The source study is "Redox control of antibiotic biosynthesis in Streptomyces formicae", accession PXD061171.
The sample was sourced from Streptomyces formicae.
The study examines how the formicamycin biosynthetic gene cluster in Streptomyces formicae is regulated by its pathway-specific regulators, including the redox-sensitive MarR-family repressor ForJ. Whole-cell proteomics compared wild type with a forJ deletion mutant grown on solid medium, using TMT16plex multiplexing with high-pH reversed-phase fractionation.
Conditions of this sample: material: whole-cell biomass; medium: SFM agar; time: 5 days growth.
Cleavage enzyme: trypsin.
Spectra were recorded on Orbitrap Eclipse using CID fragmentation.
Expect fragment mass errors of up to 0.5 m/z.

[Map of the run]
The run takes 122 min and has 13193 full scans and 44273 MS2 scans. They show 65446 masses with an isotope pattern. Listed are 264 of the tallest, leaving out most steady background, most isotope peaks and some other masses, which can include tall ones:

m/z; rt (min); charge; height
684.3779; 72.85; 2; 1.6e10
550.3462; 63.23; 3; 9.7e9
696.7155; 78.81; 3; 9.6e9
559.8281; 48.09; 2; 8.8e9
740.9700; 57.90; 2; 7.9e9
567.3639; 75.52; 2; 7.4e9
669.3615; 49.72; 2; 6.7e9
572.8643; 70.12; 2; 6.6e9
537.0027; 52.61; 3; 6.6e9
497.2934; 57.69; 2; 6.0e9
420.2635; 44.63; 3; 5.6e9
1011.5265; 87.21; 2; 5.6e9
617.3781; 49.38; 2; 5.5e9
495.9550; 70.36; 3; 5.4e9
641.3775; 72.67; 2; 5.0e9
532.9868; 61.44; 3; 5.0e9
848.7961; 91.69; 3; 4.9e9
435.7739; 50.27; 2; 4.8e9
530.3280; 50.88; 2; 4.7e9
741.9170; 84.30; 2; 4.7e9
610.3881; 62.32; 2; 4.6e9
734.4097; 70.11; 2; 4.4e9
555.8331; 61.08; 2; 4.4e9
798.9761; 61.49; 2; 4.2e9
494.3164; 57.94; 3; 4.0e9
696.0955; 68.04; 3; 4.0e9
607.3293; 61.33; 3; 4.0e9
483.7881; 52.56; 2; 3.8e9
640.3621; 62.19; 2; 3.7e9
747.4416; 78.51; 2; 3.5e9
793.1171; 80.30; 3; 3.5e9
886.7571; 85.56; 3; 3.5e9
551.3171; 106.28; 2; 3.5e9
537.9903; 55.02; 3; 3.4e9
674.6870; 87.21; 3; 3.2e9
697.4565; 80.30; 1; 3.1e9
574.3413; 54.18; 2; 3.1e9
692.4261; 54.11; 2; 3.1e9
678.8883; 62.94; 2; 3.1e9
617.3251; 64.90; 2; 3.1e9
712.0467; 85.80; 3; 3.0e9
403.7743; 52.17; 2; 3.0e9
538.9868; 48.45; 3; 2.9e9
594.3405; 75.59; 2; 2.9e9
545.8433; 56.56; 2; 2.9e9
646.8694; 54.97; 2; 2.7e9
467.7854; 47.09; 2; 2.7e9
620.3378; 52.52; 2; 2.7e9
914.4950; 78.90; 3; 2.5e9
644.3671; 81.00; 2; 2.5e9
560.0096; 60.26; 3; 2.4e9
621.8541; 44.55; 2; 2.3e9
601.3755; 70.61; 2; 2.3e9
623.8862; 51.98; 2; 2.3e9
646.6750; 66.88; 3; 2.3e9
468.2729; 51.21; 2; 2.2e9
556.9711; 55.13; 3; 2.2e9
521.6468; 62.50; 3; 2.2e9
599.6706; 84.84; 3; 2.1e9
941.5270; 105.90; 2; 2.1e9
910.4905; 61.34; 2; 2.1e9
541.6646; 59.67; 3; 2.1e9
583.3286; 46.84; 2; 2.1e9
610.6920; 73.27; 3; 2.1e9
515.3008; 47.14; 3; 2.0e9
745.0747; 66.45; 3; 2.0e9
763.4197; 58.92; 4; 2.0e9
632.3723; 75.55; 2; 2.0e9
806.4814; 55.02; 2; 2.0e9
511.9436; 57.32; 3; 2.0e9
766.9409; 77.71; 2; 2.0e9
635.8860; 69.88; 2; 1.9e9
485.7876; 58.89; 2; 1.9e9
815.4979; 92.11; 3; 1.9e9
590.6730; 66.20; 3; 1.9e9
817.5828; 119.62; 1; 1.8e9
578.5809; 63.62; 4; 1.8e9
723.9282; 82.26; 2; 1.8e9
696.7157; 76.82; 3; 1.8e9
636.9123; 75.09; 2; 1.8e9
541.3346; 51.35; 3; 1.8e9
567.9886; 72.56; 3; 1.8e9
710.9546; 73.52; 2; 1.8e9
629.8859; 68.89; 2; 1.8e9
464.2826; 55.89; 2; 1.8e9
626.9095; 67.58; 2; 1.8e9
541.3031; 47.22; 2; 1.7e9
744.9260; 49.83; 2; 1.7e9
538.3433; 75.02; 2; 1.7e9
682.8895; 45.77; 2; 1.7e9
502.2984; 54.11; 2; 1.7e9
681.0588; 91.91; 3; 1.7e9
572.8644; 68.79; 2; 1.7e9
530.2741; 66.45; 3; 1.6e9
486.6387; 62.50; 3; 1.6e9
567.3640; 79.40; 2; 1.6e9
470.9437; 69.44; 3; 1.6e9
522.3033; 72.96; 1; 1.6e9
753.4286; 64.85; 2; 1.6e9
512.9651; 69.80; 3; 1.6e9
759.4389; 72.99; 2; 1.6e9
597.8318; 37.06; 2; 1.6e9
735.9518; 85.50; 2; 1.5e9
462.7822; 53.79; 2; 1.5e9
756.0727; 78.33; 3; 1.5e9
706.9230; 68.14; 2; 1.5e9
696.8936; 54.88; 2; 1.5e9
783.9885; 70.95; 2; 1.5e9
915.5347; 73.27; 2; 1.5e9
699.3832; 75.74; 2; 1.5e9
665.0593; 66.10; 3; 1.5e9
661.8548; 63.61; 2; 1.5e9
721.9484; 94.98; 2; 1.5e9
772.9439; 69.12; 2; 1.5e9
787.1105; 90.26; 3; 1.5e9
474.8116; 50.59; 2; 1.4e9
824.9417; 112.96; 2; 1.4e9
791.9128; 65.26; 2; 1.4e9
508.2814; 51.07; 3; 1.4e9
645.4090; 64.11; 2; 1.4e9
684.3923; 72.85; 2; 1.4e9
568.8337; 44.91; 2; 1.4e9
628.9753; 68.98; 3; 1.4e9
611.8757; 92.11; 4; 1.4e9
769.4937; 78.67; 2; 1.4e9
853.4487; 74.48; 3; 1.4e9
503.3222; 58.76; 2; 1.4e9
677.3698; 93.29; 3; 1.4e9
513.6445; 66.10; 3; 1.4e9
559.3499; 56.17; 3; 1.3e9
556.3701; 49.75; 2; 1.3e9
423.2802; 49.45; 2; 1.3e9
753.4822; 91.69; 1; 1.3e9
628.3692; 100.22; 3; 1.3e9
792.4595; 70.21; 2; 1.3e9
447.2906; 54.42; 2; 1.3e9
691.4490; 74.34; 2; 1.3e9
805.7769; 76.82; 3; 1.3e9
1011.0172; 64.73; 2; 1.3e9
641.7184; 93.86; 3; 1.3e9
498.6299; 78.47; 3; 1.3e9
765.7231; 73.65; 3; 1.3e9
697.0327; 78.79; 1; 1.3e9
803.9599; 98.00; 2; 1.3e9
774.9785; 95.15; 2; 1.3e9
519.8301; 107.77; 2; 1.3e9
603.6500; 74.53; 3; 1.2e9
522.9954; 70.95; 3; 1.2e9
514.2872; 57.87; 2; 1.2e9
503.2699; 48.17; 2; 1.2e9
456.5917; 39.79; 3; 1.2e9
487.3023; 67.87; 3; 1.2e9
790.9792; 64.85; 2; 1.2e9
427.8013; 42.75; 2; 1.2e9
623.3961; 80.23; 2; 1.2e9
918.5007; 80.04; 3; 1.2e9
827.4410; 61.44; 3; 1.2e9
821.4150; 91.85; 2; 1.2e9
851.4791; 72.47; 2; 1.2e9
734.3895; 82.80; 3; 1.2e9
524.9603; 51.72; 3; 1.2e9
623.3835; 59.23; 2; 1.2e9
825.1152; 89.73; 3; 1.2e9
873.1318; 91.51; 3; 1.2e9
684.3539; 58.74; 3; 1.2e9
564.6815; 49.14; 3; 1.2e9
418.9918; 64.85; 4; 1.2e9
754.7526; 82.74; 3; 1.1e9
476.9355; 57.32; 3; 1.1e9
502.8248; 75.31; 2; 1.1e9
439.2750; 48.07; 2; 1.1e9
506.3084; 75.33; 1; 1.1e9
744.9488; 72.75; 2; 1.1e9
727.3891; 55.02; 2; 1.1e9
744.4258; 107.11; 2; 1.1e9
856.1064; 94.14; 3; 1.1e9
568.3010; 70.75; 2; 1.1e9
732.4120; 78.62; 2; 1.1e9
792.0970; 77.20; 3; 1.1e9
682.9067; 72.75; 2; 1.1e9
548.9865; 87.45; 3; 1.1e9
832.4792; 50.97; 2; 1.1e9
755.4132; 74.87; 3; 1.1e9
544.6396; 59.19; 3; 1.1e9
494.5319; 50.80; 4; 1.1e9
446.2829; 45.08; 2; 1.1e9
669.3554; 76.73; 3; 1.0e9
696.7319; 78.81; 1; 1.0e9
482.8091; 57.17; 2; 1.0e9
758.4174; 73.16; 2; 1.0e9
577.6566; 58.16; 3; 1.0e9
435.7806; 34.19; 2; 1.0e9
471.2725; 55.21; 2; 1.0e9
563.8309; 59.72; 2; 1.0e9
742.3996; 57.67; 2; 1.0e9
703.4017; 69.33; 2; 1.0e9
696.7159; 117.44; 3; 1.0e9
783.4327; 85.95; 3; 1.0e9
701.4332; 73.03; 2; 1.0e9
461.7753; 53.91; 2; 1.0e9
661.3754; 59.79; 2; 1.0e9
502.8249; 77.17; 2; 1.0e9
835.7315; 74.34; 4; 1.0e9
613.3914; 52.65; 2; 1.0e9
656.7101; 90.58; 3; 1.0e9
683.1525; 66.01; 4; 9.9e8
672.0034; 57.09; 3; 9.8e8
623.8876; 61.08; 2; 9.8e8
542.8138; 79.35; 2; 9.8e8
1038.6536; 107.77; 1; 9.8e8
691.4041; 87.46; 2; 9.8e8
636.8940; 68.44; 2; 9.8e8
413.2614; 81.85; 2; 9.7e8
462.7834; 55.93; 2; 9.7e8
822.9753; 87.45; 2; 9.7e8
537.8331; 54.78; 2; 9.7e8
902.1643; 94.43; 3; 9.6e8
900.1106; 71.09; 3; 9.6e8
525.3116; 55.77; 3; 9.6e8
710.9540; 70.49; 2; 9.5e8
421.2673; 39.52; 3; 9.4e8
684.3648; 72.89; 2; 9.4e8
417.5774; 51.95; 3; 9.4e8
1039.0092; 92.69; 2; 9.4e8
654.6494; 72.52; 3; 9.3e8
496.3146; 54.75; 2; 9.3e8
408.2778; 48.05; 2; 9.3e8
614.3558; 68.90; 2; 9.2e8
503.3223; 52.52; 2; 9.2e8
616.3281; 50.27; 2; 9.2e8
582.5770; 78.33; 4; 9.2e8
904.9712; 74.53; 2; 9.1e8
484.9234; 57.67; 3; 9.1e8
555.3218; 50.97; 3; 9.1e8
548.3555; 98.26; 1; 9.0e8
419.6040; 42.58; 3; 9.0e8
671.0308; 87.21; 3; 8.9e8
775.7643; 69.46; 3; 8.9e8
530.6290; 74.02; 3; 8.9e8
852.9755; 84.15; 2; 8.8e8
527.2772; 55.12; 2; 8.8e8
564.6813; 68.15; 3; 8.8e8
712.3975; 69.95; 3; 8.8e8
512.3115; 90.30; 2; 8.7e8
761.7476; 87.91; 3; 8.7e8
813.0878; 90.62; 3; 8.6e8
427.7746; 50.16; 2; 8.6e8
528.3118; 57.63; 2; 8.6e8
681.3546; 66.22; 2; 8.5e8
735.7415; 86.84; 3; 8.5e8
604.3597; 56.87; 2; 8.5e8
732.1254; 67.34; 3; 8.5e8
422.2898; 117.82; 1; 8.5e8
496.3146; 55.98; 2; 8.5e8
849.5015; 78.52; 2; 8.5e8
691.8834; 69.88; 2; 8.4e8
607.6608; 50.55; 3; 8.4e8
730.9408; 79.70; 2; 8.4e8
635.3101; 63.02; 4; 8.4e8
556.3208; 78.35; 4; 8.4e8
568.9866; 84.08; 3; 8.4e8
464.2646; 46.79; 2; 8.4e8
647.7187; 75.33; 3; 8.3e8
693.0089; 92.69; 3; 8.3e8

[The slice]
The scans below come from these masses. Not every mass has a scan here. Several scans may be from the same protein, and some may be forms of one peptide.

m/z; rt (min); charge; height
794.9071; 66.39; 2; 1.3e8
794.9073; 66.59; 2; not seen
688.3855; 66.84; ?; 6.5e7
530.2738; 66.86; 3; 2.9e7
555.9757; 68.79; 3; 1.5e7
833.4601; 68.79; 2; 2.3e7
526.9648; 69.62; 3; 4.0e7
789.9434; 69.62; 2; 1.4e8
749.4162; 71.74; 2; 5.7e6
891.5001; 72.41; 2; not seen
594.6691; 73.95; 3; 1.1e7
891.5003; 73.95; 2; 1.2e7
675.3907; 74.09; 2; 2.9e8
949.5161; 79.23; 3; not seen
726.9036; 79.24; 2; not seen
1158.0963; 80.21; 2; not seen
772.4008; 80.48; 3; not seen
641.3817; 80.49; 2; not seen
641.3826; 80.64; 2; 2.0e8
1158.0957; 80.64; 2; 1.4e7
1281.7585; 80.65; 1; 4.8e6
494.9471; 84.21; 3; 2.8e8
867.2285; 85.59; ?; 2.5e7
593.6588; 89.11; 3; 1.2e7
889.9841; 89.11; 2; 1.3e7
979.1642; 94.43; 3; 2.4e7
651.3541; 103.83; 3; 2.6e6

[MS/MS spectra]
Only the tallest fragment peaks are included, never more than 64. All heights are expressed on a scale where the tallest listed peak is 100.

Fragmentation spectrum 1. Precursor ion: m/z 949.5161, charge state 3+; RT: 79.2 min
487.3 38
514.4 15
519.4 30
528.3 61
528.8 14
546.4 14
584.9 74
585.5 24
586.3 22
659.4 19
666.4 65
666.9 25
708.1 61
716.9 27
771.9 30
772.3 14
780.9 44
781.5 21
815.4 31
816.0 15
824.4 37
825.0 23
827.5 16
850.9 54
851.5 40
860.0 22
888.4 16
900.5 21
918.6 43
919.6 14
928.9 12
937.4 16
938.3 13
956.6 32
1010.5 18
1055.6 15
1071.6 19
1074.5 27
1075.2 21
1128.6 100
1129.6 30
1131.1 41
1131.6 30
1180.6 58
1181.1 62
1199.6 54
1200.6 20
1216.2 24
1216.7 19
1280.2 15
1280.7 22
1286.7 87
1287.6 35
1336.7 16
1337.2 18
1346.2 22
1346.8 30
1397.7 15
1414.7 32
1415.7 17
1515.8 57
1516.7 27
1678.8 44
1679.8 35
Fragment ions:
  487.3 y4
  586.3 y5 +V
  827.5 y7 +QL
  956.6 y8 +E
  1071.6 y9 +D
  1128.6 y10 +G
  1199.6 y11 +A
  1286.7 y12 +S
  1414.7 y13 +Q
  708.1 y13^2+
  1515.8 y14 +T
  1678.8 y15 +Y
  546.4 b3 +(tmtpro)-GLA
  659.4 b4 +I
  918.6 b7 +TGT
  1055.6 b8 +H
  584.9 b9^2+ +L
  666.4 b10^2+ +Y
  716.9 b11^2+ +T
  780.9 b12^2+ +Q
  824.4 b13^2+ +S
  860.0 b14^2+ +A
  888.4 b15^2+ +G
  1010.5 b17^2+ +DE
  1074.5 b18^2+ +Q
  1131.1 b19^2+ +L
  1181.1 b20^2+ +V
  1216.2 b21^2+ +A
  1280.7 b22^2+ +Q
  1336.7 b23^2+ +L
  1397.7 y13-17
  900.5 b7-18
  771.9 b12-18^2+
  815.4 b13-18^2+
  850.9 b14-18^2+
  528.3 b8^2+ or b3-18
  919.6 b7 13C
  1129.6 y10 13C
  1200.6 y11 13C
  1287.6 y12 13C
  1415.7 y13 13C
  1516.7 y14 13C
  1679.8 y15 13C
Best match: (tmtpro)-GLAITGTHLYTQSAGDEQLVAQLR
Posterior probability: 0.99
From: DUF676 domain-containing protein (KY5_3666, A0A291QB45)

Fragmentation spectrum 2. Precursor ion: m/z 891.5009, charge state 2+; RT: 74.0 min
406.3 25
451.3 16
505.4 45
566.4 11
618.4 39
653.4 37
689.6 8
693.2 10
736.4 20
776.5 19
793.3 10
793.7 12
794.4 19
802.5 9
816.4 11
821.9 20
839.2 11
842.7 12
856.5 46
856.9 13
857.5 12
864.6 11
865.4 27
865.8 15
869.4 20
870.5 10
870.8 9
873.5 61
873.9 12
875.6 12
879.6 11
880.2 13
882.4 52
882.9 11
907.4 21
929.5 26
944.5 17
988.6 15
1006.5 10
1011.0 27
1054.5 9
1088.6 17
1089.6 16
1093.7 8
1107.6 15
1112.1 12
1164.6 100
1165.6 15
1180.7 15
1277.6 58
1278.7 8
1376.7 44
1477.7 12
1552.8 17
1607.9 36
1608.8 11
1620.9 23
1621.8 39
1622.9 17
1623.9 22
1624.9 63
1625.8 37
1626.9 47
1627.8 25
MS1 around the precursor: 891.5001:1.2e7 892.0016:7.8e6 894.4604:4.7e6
Fragment ions:
  693.2 y7
  794.4 y8 +T
  907.4 y9 +L
  1006.5 y10 +V
  1107.6 y11 +T
  1164.6 y12 +G
  1277.6 y13 +I
  1376.7 y14 +V
  406.3 b1 +(tmtpro)-T
  505.4 b2 +V
  618.4 b3 +I
  776.5 b5 +GT
  875.6 b6 +V
  988.6 b7 +L
  1607.9 b14
  882.4 precursor-18^2+
  1165.6 y12 13C
  1278.7 y13 13C
  1608.8 b14 13C
Best match: (tmtpro)-TVIGTVLTSSSAAN(deam)R
Posterior probability: 0.95
From: D-alanyl-D-alanine carboxypeptidase (KY5_4136c, A0A291QCF1)

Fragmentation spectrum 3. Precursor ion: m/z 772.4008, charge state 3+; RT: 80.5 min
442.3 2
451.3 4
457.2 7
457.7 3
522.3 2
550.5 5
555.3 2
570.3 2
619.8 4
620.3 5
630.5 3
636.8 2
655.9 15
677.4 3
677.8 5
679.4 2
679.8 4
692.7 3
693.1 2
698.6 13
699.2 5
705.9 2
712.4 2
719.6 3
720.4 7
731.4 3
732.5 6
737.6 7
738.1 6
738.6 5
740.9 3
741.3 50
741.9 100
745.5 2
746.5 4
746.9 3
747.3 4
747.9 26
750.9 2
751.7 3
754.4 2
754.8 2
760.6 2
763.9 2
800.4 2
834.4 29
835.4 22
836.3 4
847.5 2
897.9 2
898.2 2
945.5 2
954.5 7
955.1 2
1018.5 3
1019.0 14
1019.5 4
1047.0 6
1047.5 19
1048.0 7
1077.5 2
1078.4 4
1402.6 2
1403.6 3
Fragment ions:
  834.4 y9
  1077.5 y12 +DGA
  1402.6 y15 +PEV
  555.3 b2 +(tmtpro)-IH
  677.4 b10^2+
  741.3 b12^2+ +GA
  1018.5 b18^2+
  1047.5 b19^2+ +G
Best match: (tmtpro)-IHTSGLPEVDGAPGGTLEGFG
Posterior probability: 0.99
From: DUF676 domain-containing protein (KY5_3666, A0A291QB45)

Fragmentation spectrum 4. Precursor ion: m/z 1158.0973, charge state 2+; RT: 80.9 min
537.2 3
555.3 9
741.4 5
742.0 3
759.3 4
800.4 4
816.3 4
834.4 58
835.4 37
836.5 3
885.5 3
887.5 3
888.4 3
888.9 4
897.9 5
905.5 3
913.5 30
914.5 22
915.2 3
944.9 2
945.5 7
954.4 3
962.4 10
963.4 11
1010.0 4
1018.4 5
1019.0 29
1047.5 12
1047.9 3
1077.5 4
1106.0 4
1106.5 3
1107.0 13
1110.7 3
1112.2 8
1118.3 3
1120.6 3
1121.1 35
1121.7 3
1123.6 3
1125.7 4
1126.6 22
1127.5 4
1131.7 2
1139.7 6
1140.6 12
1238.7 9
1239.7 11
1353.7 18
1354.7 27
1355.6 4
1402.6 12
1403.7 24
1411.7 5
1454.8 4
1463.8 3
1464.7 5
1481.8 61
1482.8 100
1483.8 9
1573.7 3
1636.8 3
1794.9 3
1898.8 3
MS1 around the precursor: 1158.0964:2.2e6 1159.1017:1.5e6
The same neutral mass as scan 3, at another charge and at about the same time. The peaks in common include that scan's b2, b12^2+, b19^2+, y9, y12 and y15.
Fragment ions:
  834.4 y9
  905.5 y10 +A
  962.4 y11 +G
  1077.5 y12 +D
  1402.6 y15 +PEV
  555.3 b2 +(tmtpro)-IH
  800.4 b5 +TSG
  913.5 b6 +L
  1139.7 b8 +PE
  1238.7 b9 +V
  1353.7 b10 +D
  1481.8 b12 +GA
  741.4 b12^2+
  1019.0 b18^2+
  1047.5 b19^2+ +G
  1120.6 b20^2+ +F
  816.3 y9-18
  887.5 y10-18
  537.2 b2-18
  1121.7 b8-18
  1463.8 b12-18
  885.5 a6
  835.4 y9 13C
  914.5 b6 13C
Best match: (tmtpro)-IHTSGLPEVDGAPGGTLEGFG
Posterior probability: 0.99
From: DUF676 domain-containing protein (KY5_3666, A0A291QB45)

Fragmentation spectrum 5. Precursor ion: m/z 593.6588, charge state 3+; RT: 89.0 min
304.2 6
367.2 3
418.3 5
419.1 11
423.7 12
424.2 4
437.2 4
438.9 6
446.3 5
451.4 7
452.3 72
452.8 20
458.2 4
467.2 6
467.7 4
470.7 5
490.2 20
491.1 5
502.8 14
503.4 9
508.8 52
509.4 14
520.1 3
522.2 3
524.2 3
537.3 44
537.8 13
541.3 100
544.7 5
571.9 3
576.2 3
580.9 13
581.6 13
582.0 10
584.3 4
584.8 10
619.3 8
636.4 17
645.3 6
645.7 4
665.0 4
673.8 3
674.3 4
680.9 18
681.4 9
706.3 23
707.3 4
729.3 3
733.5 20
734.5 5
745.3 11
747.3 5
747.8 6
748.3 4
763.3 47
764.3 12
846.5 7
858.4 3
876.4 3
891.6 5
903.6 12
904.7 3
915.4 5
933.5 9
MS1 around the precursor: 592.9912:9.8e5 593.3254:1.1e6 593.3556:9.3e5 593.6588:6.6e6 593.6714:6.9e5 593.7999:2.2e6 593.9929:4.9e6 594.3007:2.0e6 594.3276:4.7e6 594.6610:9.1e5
Fragment ions:
  304.2 y2 +ER
  419.1 y3 +D
  490.2 y4 +A
  619.3 y5 +E
  706.3 y6 +S
  763.3 y7 +G
  876.4 y8 +L
  438.9 y8^2+
  933.5 y9 +G
  418.3 b1 +(tmtpro)-I
  733.5 b4 +PAF
  846.5 b5 +I
  903.6 b6 +G
  452.3 b6^2+
  508.8 b7^2+ +L
  537.3 b8^2+ +G
  580.9 b9^2+ +S
  680.9 b11^2+ +EA
  745.3 y7-18
  858.4 y8-18
  636.4 b10-18^2+
  491.1 y4 13C
  707.3 y6 13C
  734.5 b4 13C
  764.3 y7 13C
  904.7 b6 13C
Best match: (tmtpro)-IPAFIGLGSEADER
Posterior probability: 0.99
From: DUF676 domain-containing protein (KY5_3666, A0A291QB45)

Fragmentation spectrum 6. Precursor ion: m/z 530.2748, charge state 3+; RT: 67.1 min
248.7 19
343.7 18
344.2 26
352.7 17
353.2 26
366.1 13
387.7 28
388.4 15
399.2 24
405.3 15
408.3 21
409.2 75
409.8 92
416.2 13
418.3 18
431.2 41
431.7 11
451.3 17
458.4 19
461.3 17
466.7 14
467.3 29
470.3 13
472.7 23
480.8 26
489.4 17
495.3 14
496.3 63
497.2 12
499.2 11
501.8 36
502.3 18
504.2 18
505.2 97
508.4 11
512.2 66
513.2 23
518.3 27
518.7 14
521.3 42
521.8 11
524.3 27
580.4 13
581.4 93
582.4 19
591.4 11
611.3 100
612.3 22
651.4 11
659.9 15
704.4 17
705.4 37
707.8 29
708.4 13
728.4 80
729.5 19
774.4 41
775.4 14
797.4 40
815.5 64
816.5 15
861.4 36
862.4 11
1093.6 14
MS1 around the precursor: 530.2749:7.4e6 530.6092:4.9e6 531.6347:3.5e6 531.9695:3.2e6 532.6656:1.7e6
Fragment ions:
  409.2 y3 +PHR
  496.3 y4 +S
  248.7 y4^2+
  611.3 y5 +D
  774.4 y6 +Y
  387.7 y6^2+
  861.4 y7 +S
  431.2 y7^2+
  505.2 y8^2+ +F
  418.3 b1 +(tmtpro)-L
  581.4 b2 +Y
  728.4 b3 +F
  815.5 b4 +S
  1093.6 b6 +YD
  707.8 b9^2+ +SPH
  797.4 b4-18
  480.8 b5-18^2+
  524.3 precursor-18^3+
  497.2 y4 13C
  582.4 b2 13C
  612.3 y5 13C
  729.5 b3 13C
  775.4 y6 13C
  816.5 b4 13C
  862.4 y7 13C
Best match: (tmtpro)-LYFSYDSPHR
Posterior probability: 0.99
From: DUF676 domain-containing protein (KY5_3666, A0A291QB45)

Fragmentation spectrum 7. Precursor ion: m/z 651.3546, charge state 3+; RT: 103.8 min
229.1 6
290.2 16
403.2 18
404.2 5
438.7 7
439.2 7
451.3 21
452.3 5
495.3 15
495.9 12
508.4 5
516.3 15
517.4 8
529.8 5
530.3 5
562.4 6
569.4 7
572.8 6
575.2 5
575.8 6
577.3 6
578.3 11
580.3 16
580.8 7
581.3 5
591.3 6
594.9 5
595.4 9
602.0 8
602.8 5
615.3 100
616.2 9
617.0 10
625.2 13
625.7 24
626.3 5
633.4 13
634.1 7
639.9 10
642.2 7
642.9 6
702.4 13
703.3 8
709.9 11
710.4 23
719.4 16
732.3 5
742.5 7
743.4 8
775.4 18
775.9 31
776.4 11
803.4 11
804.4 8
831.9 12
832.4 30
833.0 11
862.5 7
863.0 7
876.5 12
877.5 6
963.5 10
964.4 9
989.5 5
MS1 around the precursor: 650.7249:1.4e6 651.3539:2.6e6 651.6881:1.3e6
Fragment ions:
  290.2 y2 +DR
  403.2 y3 +L
  516.3 y4 +I
  702.4 y5 +W
  803.4 y6 +T
  963.5 y7 +C(cam)
  876.5 b5
  989.5 b6 +L
  495.3 b6^2+
  625.7 b8^2+ +C(cam)T
  719.4 b9^2+ +W
  775.9 b10^2+ +I
  832.4 b11^2+ +L
  617.0 b8-18^2+
  404.2 y3 13C
  703.3 y5 13C
  877.5 b5 13C
Best match: (tmtpro)-LVTEELC(cam)TWILDR
Posterior probability: 0.90
From: DUF676 domain-containing protein (KY5_3666, A0A291QB45)

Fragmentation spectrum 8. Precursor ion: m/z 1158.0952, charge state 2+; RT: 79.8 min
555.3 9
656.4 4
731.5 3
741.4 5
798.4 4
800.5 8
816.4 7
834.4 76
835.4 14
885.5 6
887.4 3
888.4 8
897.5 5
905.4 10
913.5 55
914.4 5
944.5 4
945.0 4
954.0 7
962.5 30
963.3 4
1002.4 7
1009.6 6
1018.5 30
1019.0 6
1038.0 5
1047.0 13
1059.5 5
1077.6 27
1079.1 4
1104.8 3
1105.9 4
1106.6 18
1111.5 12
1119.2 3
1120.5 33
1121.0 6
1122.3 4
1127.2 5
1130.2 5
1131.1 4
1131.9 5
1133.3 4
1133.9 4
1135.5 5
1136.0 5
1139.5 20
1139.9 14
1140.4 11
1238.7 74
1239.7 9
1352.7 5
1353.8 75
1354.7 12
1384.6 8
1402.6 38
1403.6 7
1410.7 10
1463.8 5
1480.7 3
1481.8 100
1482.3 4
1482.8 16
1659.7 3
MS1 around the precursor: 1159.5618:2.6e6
The same precursor as scan 4. Recurring here: that scan's b18^2+, b19^2+, b20^2+, y9, y10, y11, y12 and y15.
Fragment ions:
  834.4 y9
  905.4 y10 +A
  962.5 y11 +G
  1077.6 y12 +D
  1402.6 y15 +PEV
  1659.7 y18 +SGL
  555.3 b2 +(tmtpro)-IH
  656.4 b3 +T
  800.5 b5 +SG
  913.5 b6 +L
  1139.5 b8 +PE
  1238.7 b9 +V
  1353.8 b10 +D
  1410.7 b11 +G
  1481.8 b12 +A
  1018.5 b18^2+
  1047.0 b19^2+ +G
  1120.5 b20^2+ +F
  816.4 y9-18
  887.4 y10-18
  944.5 y11-18
  1059.5 y12-18
  1384.6 y15-18
  1463.8 b12-18
  885.5 a6
  1111.5 a8 or b20-18^2+
  835.4 y9 13C
  914.4 b6 13C
  963.3 y11 13C
  1239.7 b9 13C
  1354.7 b10 13C
  1403.6 y15 13C
Best match: (tmtpro)-IHTSGLPEVDGAPGGTLEGFG
Posterior probability: 0.99
From: DUF676 domain-containing protein (KY5_3666, A0A291QB45)

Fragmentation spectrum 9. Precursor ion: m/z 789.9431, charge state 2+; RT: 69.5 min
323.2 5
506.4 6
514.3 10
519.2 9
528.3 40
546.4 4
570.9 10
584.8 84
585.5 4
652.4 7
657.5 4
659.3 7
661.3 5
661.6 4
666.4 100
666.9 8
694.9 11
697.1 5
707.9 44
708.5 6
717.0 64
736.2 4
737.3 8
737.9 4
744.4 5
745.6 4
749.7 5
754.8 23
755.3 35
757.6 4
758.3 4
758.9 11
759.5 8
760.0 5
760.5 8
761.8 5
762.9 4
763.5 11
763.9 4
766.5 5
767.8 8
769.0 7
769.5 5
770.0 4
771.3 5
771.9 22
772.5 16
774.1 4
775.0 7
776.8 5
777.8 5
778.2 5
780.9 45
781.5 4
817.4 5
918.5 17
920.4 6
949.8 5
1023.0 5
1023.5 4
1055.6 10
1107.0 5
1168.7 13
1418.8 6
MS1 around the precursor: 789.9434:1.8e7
Relative to scan 1, the neutral mass is about 1267.65 Da lighter. Recurring here: scan 1's b3, b4, b7, b8, b9^2+, b10^2+ and b11^2+.
Fragment ions:
  661.3 y5
  920.4 y8 +TGT
  546.4 b3 +(tmtpro)-GLA
  659.3 b4 +I
  817.4 b6 +TG
  918.5 b7 +T
  1055.6 b8 +H
  1168.7 b9 +L
  584.8 b9^2+
  666.4 b10^2+ +Y
  717.0 b11^2+ +T
  744.4 y6-18
  528.3 b3-18
  519.2 b8-18^2+
  707.9 b11-18^2+
  780.9 precursor-18^2+
Best match: (tmtpro)-GLAITGTHLYTQ
Posterior probability: 0.99
From: DUF676 domain-containing protein (KY5_3666, A0A291QB45)

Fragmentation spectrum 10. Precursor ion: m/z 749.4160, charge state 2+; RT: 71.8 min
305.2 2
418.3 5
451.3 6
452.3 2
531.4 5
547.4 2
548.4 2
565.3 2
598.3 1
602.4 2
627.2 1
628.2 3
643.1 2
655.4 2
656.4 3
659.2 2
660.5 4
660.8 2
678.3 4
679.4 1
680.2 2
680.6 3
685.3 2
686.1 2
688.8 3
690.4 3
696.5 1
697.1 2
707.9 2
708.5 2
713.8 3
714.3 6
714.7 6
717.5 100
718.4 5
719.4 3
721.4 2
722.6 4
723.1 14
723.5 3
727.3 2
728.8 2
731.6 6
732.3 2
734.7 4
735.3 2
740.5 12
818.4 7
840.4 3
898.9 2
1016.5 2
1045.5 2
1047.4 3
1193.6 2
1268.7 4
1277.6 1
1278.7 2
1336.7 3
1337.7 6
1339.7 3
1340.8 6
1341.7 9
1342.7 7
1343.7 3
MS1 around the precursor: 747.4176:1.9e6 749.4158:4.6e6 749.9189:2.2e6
Fragment ions:
  451.3 y1 +K(tmtpro)
  598.3 y2 +F
  655.4 y3 +G
  818.4 y4 +Y
  418.3 b1 +(tmtpro)-L
  565.3 b2 +M(ox)
  680.2 b3 +D
  1047.4 b6 +YGF
  740.5 precursor-18^2+
  452.3 y1 13C
Best match: (tmtpro)-LM(ox)DYGFK(tmtpro)
Posterior probability: 0.90
From: D-alanyl-D-alanine carboxypeptidase (KY5_4136c, A0A291QCF1)

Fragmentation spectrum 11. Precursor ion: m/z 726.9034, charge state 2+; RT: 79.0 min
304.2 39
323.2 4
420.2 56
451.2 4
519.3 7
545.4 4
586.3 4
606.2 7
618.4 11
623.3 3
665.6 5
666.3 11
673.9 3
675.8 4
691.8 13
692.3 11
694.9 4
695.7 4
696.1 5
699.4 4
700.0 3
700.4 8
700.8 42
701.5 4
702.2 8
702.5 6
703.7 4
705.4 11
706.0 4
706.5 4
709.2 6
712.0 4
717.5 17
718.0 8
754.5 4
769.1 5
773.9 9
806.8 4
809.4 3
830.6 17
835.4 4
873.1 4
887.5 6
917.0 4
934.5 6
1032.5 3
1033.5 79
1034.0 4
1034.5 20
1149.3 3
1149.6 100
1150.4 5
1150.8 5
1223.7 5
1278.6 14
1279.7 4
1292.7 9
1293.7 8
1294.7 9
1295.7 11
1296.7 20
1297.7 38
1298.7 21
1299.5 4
Fragment ions:
  304.2 y2 +ER
  623.3 y5 +GFD
  835.4 y7 +VL
  934.5 y8 +V
  1033.5 y9 +V
  420.2 b1 +(tmtpro)-D
  519.3 b2 +V
  618.4 b3 +V
  717.5 b4 +V
  830.6 b5 +L
  887.5 b6 +G
  1149.6 b8 +FD
  1278.6 b9 +E
  606.2 y5-17
  699.4 b4-18
  700.4 b4-17
  718.0 precursor-18^2+
  1150.4 b8 13C
  1279.7 b9 13C
Best match: (tmtpro)-DVVVLGFDER
Posterior probability: 0.99
From: DUF676 domain-containing protein (KY5_3666, A0A291QB45)

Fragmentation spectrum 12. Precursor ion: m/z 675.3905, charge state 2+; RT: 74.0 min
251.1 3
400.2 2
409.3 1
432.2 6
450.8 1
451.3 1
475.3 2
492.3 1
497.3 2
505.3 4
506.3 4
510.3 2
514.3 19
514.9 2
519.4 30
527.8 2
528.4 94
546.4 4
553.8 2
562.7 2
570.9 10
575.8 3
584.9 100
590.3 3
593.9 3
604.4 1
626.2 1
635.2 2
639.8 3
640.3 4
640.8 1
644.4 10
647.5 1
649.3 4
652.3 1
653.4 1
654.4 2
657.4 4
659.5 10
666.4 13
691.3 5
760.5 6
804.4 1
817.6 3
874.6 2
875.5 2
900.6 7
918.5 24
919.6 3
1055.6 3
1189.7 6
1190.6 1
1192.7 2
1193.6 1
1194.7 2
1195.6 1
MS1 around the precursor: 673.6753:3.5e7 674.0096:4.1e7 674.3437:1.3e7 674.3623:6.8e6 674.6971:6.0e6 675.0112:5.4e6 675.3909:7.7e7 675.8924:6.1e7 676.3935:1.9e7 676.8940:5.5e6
Relative to scan 9, the neutral mass is about 229.11 Da lighter. Shared peaks include scan 9's b3, b4, b6, b7, b8 and b9^2+. Shifted by that mass: scan 9's y5 to 432.2 (y3 here), y8 to 691.3 (y6 here).
Fragment ions:
  432.2 y3 +HLY
  590.3 y5 +GT
  691.3 y6 +T
  546.4 b3 +(tmtpro)-GLA
  659.5 b4 +I
  760.5 b5 +T
  817.6 b6 +G
  918.5 b7 +T
  1055.6 b8 +H
  584.9 b9^2+ +L
  900.6 b7-18
  519.4 b8-18^2+
  528.4 b3-18 or b8^2+
  666.4 precursor-18^2+
  919.6 b7 13C
Best match: (tmtpro)-GLAITGTHLY
Posterior probability: 0.99
From: DUF676 domain-containing protein (KY5_3666, A0A291QB45)

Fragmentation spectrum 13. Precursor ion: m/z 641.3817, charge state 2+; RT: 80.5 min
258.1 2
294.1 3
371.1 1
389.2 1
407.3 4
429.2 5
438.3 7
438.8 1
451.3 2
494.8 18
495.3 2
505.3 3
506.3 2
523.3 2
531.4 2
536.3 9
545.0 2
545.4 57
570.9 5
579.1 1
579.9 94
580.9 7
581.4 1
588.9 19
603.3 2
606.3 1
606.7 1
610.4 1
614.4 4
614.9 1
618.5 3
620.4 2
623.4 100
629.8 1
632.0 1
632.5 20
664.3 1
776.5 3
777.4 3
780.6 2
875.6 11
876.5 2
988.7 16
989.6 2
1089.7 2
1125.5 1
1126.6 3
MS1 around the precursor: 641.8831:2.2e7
Against scan 2, this peptide measures about 500.24 Da lighter. Recurring here: that scan's b2, b3, b5, b6 and b7. Moved by the same mass: scan 2's y8 to 294.1 (y3 here), y9 to 407.3 (y4 here), y13 to 777.4 (y8 here).
Fragment ions:
  294.1 y3 +TSS
  407.3 y4 +L
  777.4 y8
  505.3 b2 +(tmtpro)-TV
  618.5 b3 +I
  776.5 b5 +GT
  875.6 b6 +V
  988.7 b7 +L
  1089.7 b8 +T
  632.5 precursor-18^2+
  989.6 b7 13C
Best match: (tmtpro)-TVIGTVLTSS
Posterior probability: 0.99
From: D-alanyl-D-alanine carboxypeptidase (KY5_4136c, A0A291QCF1)

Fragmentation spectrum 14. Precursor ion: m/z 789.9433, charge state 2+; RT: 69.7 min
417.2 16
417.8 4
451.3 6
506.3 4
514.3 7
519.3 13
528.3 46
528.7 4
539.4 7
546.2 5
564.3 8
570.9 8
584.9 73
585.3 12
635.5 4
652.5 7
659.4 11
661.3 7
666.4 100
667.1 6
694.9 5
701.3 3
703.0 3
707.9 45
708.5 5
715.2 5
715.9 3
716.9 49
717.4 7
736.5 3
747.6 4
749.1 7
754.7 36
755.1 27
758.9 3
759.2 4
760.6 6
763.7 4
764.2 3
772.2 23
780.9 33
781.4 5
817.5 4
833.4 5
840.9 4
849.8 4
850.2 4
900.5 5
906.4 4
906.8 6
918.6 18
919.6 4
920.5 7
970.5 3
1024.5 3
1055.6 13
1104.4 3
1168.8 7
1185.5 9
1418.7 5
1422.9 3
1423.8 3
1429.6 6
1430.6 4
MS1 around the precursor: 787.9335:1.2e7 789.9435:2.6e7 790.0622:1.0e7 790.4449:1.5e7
Same precursor as scan 9 and at about the same time. The peaks in common include that scan's b7, b8, b9, b9^2+, b10^2+, b11^2+, y5 and y8.
Fragment ions:
  661.3 y5
  920.5 y8 +TGT
  546.2 b3 +(tmtpro)-GLA
  659.4 b4 +I
  760.6 b5 +T
  817.5 b6 +G
  918.6 b7 +T
  1055.6 b8 +H
  1168.8 b9 +L
  584.9 b9^2+
  666.4 b10^2+ +Y
  716.9 b11^2+ +T
  506.3 y4-18
  900.5 b7-18
  519.3 b8-18^2+
  528.3 b3-18 or b8^2+
  780.9 precursor-18^2+
  919.6 b7 13C
Best match: (tmtpro)-GLAITGTHLYTQ
Posterior probability: 0.99
From: DUF676 domain-containing protein (KY5_3666, A0A291QB45)

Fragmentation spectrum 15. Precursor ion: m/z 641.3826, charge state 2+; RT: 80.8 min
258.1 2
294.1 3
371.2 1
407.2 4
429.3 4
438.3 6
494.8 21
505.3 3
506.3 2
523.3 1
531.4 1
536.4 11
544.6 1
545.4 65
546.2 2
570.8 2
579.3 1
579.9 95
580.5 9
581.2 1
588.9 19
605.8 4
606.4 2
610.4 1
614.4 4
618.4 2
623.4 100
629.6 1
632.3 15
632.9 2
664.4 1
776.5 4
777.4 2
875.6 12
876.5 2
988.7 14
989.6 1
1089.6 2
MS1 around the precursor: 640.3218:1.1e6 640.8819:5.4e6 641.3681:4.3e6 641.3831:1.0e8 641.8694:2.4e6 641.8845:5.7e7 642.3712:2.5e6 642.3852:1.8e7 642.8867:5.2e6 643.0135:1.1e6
Same precursor as scan 13 and at about the same time. Shared peaks include that scan's b2, b3, b5, b6, b7, b8, y3 and y4.
Fragment ions:
  294.1 y3 +TSS
  407.2 y4 +L
  505.3 b2 +(tmtpro)-TV
  618.4 b3 +I
  776.5 b5 +GT
  875.6 b6 +V
  988.7 b7 +L
  1089.6 b8 +T
  632.3 precursor-18^2+
  989.6 b7 13C
Best match: (tmtpro)-TVIGTVLTSS
Posterior probability: 0.99
From: D-alanyl-D-alanine carboxypeptidase (KY5_4136c, A0A291QCF1)

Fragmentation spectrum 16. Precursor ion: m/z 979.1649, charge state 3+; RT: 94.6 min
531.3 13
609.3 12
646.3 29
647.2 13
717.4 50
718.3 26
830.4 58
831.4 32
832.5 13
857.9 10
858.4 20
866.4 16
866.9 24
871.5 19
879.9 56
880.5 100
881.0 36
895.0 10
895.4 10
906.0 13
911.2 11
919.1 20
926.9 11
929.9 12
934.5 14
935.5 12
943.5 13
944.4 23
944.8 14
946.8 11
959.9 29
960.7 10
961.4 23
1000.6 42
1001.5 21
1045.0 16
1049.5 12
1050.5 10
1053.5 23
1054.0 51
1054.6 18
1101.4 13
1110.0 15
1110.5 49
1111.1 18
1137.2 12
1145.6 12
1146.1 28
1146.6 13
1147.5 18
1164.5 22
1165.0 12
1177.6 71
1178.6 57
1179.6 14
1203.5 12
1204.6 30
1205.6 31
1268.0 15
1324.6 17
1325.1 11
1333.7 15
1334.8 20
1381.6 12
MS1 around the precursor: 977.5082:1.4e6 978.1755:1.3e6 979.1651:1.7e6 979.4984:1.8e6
Fragment ions:
  531.3 y4
  646.3 y5 +D
  717.4 y6 +A
  830.4 y7 +L
  943.5 y8 +I
  1000.6 y9 +G
  1147.5 y10 +F
  1204.6 y11 +G
  1333.7 y12 +E
  879.9 y17^2+
  609.3 b6
  934.5 b9 +PEV
  1049.5 b10 +D
  1177.6 b12 +GA
  866.4 b18^2+
  895.0 b19^2+ +G
  1053.5 b22^2+ +FGI
  1110.5 b23^2+ +L
  1145.6 b24^2+ +A
  647.2 y5 13C
  718.3 y6 13C
  1178.6 b12 13C
Best match: IHTSGLPEVDGAPGGTLEGFGILADELNR
Posterior probability: 0.99
From: DUF676 domain-containing protein (KY5_3666, A0A291QB45)

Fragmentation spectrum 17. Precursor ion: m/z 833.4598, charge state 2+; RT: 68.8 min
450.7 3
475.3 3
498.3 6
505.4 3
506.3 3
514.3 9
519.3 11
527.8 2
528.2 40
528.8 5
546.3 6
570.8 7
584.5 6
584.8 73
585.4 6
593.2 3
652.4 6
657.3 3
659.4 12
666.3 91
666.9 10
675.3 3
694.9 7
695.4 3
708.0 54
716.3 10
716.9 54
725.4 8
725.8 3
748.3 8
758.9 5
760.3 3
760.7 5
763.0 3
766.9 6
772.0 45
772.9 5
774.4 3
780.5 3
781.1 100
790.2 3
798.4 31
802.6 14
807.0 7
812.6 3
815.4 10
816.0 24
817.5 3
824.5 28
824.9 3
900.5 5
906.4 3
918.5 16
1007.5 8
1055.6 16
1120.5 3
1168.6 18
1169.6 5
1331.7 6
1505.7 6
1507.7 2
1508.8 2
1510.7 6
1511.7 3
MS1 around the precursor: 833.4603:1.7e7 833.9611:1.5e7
Against scan 14, this peptide measures about 87.03 Da heavier. Recurring here: scan 14's b4, b6, b7, b8, b9, b9^2+, b10^2+ and b11^2+. Moved by the same mass: scan 14's y5 to 748.3 (y6 here), y8 to 1007.5 (y9 here).
Fragment ions:
  498.3 y4
  748.3 y6 +HL
  906.4 y8 +GT
  1007.5 y9 +T
  1120.5 y10 +I
  475.3 b2 +(tmtpro)-GL
  546.3 b3 +A
  659.4 b4 +I
  817.5 b6 +TG
  918.5 b7 +T
  1055.6 b8 +H
  1168.6 b9 +L
  584.8 b9^2+
  1331.7 b10 +Y
  666.3 b10^2+
  716.9 b11^2+ +T
  781.1 b12^2+ +Q
  593.2 y5-18
  900.5 b7-18
  519.3 b8-18^2+
  708.0 b11-18^2+
  772.0 b12-18^2+
  528.2 b3-18 or b8^2+
  824.5 precursor-18^2+
  1169.6 b9 13C
Best match: (tmtpro)-GLAITGTHLYTQS
Posterior probability: 0.99
From: DUF676 domain-containing protein (KY5_3666, A0A291QB45)

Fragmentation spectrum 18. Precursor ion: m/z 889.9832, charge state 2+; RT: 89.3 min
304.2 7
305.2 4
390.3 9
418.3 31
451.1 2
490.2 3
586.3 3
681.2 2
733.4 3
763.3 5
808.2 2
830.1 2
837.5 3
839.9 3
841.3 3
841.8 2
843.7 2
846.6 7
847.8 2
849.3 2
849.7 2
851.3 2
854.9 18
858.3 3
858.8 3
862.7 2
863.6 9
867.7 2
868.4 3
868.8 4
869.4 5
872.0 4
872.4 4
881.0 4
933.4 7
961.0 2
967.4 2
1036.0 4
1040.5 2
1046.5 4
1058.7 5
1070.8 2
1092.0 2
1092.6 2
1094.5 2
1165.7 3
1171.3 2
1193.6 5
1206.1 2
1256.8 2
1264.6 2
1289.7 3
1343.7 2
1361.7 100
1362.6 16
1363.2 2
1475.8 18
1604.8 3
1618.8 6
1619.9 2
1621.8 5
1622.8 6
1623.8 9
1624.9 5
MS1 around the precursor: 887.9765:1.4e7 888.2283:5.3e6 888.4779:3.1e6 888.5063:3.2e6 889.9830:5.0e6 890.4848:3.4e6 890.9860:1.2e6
Same neutral mass as scan 5, in a different charge state and at about the same time. Shared peaks include that scan's b1, b4, b5, y2, y4, y7 and y9.
Fragment ions:
  304.2 y2 +ER
  490.2 y4 +AD
  763.3 y7 +GSE
  933.4 y9 +GL
  1046.5 y10 +I
  1193.6 y11 +F
  1361.7 y13 +PA
  418.3 b1 +(tmtpro)-I
  586.3 b3 +PA
  733.4 b4 +F
  846.6 b5 +I
  1289.7 b10
  1475.8 b12 +AD
  1604.8 b13 +E
  858.3 y8-18
  390.3 a1
  881.0 precursor-18^2+
  1362.6 y13 13C
Best match: (tmtpro)-IPAFIGLGSEADER
Posterior probability: 0.99
From: DUF676 domain-containing protein (KY5_3666, A0A291QB45)

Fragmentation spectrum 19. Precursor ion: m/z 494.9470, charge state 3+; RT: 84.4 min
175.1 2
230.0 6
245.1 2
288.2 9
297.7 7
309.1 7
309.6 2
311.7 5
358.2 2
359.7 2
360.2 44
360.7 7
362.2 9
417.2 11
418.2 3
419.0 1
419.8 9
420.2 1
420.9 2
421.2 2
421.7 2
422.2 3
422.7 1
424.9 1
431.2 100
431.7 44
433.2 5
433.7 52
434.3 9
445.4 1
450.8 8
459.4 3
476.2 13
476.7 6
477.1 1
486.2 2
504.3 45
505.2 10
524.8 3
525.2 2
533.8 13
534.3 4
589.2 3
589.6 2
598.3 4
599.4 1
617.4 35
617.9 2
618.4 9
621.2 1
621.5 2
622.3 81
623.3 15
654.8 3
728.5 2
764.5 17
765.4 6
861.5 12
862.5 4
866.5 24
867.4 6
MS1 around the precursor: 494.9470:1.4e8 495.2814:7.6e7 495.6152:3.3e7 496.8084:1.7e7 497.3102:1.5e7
Fragment ions:
  288.2 y2 +LR
  417.2 y3 +E
  504.3 y4 +S
  617.4 y5 +I
  309.1 y5^2+
  764.5 y6 +F
  861.5 y7 +P
  431.7 y7^2+
  362.2 b1 +(tmtpro)-G
  459.4 b2 +P
  622.3 b3 +Y
  360.2 b4^2+ +P
  866.5 b5 +F
  433.7 b5^2+
  533.8 b7^2+ +IS
  598.3 b8^2+ +E
  654.8 b9^2+ +L
  422.2 y7-18^2+
  524.8 b7-18^2+
  418.2 y3 13C
  505.2 y4 13C
  623.3 b3 13C
  765.4 y6 13C
  862.5 y7 13C
  867.4 b5 13C
Best match: (tmtpro)-GPYPFISELR
Posterior probability: 0.99
From: DUF676 domain-containing protein (KY5_3666, A0A291QB45)

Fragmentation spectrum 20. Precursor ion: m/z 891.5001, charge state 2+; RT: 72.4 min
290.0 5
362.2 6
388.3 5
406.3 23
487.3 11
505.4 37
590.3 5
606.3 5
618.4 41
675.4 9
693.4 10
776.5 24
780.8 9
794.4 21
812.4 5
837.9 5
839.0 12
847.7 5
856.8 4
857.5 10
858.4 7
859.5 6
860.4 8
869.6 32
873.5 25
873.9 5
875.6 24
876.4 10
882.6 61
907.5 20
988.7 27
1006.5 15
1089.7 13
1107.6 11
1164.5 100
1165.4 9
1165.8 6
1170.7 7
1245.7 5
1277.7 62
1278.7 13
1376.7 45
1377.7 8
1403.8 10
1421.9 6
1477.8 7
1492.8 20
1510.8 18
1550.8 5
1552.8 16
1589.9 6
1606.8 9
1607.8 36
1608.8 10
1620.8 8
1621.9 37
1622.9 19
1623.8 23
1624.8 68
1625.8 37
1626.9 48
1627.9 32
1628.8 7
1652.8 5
Same precursor as scan 2, but 2 min earlier. Recurring here: scan 2's y7, y8, y9, y10, y11, y12, y13 and y14.
Fragment ions:
  606.3 y6
  693.4 y7 +S
  794.4 y8 +T
  907.5 y9 +L
  1006.5 y10 +V
  1107.6 y11 +T
  1164.5 y12 +G
  1277.7 y13 +I
  1376.7 y14 +V
  406.3 b1 +(tmtpro)-T
  505.4 b2 +V
  618.4 b3 +I
  675.4 b4 +G
  776.5 b5 +T
  875.6 b6 +V
  988.7 b7 +L
  1089.7 b8 +T
  1421.9 b12
  1492.8 b13 +A
  1607.8 b14 +N(deam)
  487.3 b2-18
  857.5 b6-18
  1245.7 b10-18
  1403.8 b12-18
  1589.9 b14-18
  847.7 a6
  882.6 precursor-18^2+
  858.4 b6-18 13C
  876.4 b6 13C
  1165.4 y12 13C
  1278.7 y13 13C
  1377.7 y14 13C
  1608.8 b14 13C
Best match: (tmtpro)-TVIGTVLTSSSAAN(deam)R
Posterior probability: 0.99
From: D-alanyl-D-alanine carboxypeptidase (KY5_4136c, A0A291QCF1)

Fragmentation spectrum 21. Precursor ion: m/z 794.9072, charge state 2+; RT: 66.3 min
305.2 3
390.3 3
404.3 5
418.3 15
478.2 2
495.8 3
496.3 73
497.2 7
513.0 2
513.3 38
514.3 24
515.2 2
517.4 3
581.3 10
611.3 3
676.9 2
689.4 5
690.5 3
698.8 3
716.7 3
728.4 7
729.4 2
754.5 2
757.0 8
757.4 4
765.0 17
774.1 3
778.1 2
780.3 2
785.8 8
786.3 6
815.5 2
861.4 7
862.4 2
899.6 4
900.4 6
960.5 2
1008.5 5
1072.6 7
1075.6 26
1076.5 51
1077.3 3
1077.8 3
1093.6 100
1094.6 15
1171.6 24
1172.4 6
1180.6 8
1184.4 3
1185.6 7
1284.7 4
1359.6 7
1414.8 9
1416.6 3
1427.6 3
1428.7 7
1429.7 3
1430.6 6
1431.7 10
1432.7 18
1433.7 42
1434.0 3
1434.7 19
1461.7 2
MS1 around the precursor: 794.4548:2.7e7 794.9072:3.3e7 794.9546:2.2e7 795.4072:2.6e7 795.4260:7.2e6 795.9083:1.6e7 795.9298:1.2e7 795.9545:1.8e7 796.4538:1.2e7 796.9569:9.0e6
Same neutral mass as scan 6, in a different charge state. Recurring here: that scan's b1, b2, b3, b4, b6, y4, y5 and y7.
Fragment ions:
  496.3 y4
  611.3 y5 +D
  861.4 y7 +SY
  1008.5 y8 +F
  1171.6 y9 +Y
  418.3 b1 +(tmtpro)-L
  581.3 b2 +Y
  728.4 b3 +F
  815.5 b4 +S
  1093.6 b6 +YD
  1180.6 b7 +S
  1414.8 b9 +PH
  478.2 y4-18
  757.4 y6-17
  960.5 b5-18
  1075.6 b6-18
  390.3 a1
  497.2 y4 13C
  729.4 b3 13C
  862.4 y7 13C
  1094.6 b6 13C
  1172.4 y9 13C
Best match: (tmtpro)-LYFSYDSPHR
Posterior probability: 0.99
From: DUF676 domain-containing protein (KY5_3666, A0A291QB45)

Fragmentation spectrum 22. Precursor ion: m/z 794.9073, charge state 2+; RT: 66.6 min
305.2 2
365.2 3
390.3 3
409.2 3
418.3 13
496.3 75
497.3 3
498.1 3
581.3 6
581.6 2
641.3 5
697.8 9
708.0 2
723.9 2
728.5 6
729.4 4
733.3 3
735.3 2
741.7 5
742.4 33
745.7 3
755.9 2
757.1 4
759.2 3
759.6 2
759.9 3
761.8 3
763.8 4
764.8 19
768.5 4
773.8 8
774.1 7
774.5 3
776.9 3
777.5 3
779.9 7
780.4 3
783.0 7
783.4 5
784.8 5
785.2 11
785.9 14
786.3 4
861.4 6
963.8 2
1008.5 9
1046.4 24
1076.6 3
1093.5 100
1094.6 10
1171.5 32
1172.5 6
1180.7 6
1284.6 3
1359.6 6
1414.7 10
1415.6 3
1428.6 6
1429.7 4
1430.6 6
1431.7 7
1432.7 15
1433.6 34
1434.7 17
The same precursor as scan 21 and at about the same time. Recurring here: that scan's b3, b6, b7, b9, y4, y7, y8 and y9.
Fragment ions:
  409.2 y3 +PHR
  496.3 y4 +S
  861.4 y7 +SYD
  1008.5 y8 +F
  1171.5 y9 +Y
  418.3 b1 +(tmtpro)-L
  581.3 b2 +Y
  728.5 b3 +F
  1093.5 b6 +SYD
  1180.7 b7 +S
  1414.7 b9 +PH
  390.3 a1
  785.9 precursor-18^2+
  497.3 y4 13C
  1094.6 b6 13C
  1172.5 y9 13C
  1415.6 b9 13C
Best match: (tmtpro)-LYFSYDSPHR
Posterior probability: 0.99
From: DUF676 domain-containing protein (KY5_3666, A0A291QB45)

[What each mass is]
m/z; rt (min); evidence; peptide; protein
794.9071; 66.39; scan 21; (tmtpro)-LYFSYDSPHR; DUF676 domain-containing protein (A0A291QB45)
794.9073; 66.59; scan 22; (tmtpro)-LYFSYDSPHR; DUF676 domain-containing protein (A0A291QB45)
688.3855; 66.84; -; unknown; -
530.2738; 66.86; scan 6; (tmtpro)-LYFSYDSPHR; DUF676 domain-containing protein (A0A291QB45)
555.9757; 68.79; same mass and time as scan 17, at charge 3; (tmtpro)-GLAITGTHLYTQS; DUF676 domain-containing protein (A0A291QB45)
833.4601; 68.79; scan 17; (tmtpro)-GLAITGTHLYTQS; DUF676 domain-containing protein (A0A291QB45)
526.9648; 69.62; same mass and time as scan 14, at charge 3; (tmtpro)-GLAITGTHLYTQ; DUF676 domain-containing protein (A0A291QB45)
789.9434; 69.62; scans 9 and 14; (tmtpro)-GLAITGTHLYTQ; DUF676 domain-containing protein (A0A291QB45)
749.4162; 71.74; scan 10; (tmtpro)-LM(ox)DYGFK(tmtpro); D-alanyl-D-alanine carboxypeptidase (A0A291QCF1)
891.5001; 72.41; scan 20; (tmtpro)-TVIGTVLTSSSAAN(deam)R; D-alanyl-D-alanine carboxypeptidase (A0A291QCF1)
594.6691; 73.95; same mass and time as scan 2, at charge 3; (tmtpro)-TVIGTVLTSSSAAN(deam)R; D-alanyl-D-alanine carboxypeptidase (A0A291QCF1)
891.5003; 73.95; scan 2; (tmtpro)-TVIGTVLTSSSAAN(deam)R; D-alanyl-D-alanine carboxypeptidase (A0A291QCF1)
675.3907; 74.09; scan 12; (tmtpro)-GLAITGTHLY; DUF676 domain-containing protein (A0A291QB45)
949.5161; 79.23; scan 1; (tmtpro)-GLAITGTHLYTQSAGDEQLVAQLR; DUF676 domain-containing protein (A0A291QB45)
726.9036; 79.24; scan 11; (tmtpro)-DVVVLGFDER; DUF676 domain-containing protein (A0A291QB45)
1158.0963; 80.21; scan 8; (tmtpro)-IHTSGLPEVDGAPGGTLEGFG; DUF676 domain-containing protein (A0A291QB45)
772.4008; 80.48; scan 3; (tmtpro)-IHTSGLPEVDGAPGGTLEGFG; DUF676 domain-containing protein (A0A291QB45)
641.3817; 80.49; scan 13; (tmtpro)-TVIGTVLTSS; D-alanyl-D-alanine carboxypeptidase (A0A291QCF1)
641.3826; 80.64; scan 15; (tmtpro)-TVIGTVLTSS; D-alanyl-D-alanine carboxypeptidase (A0A291QCF1)
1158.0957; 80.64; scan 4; (tmtpro)-IHTSGLPEVDGAPGGTLEGFG; DUF676 domain-containing protein (A0A291QB45)
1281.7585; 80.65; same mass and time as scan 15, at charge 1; (tmtpro)-TVIGTVLTSS; D-alanyl-D-alanine carboxypeptidase (A0A291QCF1)
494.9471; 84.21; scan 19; (tmtpro)-GPYPFISELR; DUF676 domain-containing protein (A0A291QB45)
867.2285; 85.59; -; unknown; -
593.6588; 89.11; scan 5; (tmtpro)-IPAFIGLGSEADER; DUF676 domain-containing protein (A0A291QB45)
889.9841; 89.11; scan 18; (tmtpro)-IPAFIGLGSEADER; DUF676 domain-containing protein (A0A291QB45)
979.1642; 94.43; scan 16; IHTSGLPEVDGAPGGTLEGFGILADELNR; DUF676 domain-containing protein (A0A291QB45)
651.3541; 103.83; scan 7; (tmtpro)-LVTEELC(cam)TWILDR; DUF676 domain-containing protein (A0A291QB45)

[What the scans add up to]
- Scans 1, 3, 4, 5, 6, 7, 8, 9, 11, 12, 14, 16, 17, 18, 19, 21 and 22: 11 peptides of DUF676 domain-containing protein (KY5_3666, A0A291QB45). These scans cover residues 90-99, 104-113, 171-180, 277-300, 309-351 and 399-411 of its 413 residues.
- Scans 2, 10, 13, 15 and 20: 3 peptides of D-alanyl-D-alanine carboxypeptidase (KY5_4136c, A0A291QCF1). These scans cover residues 268-282 and 289-295 of its 297 residues.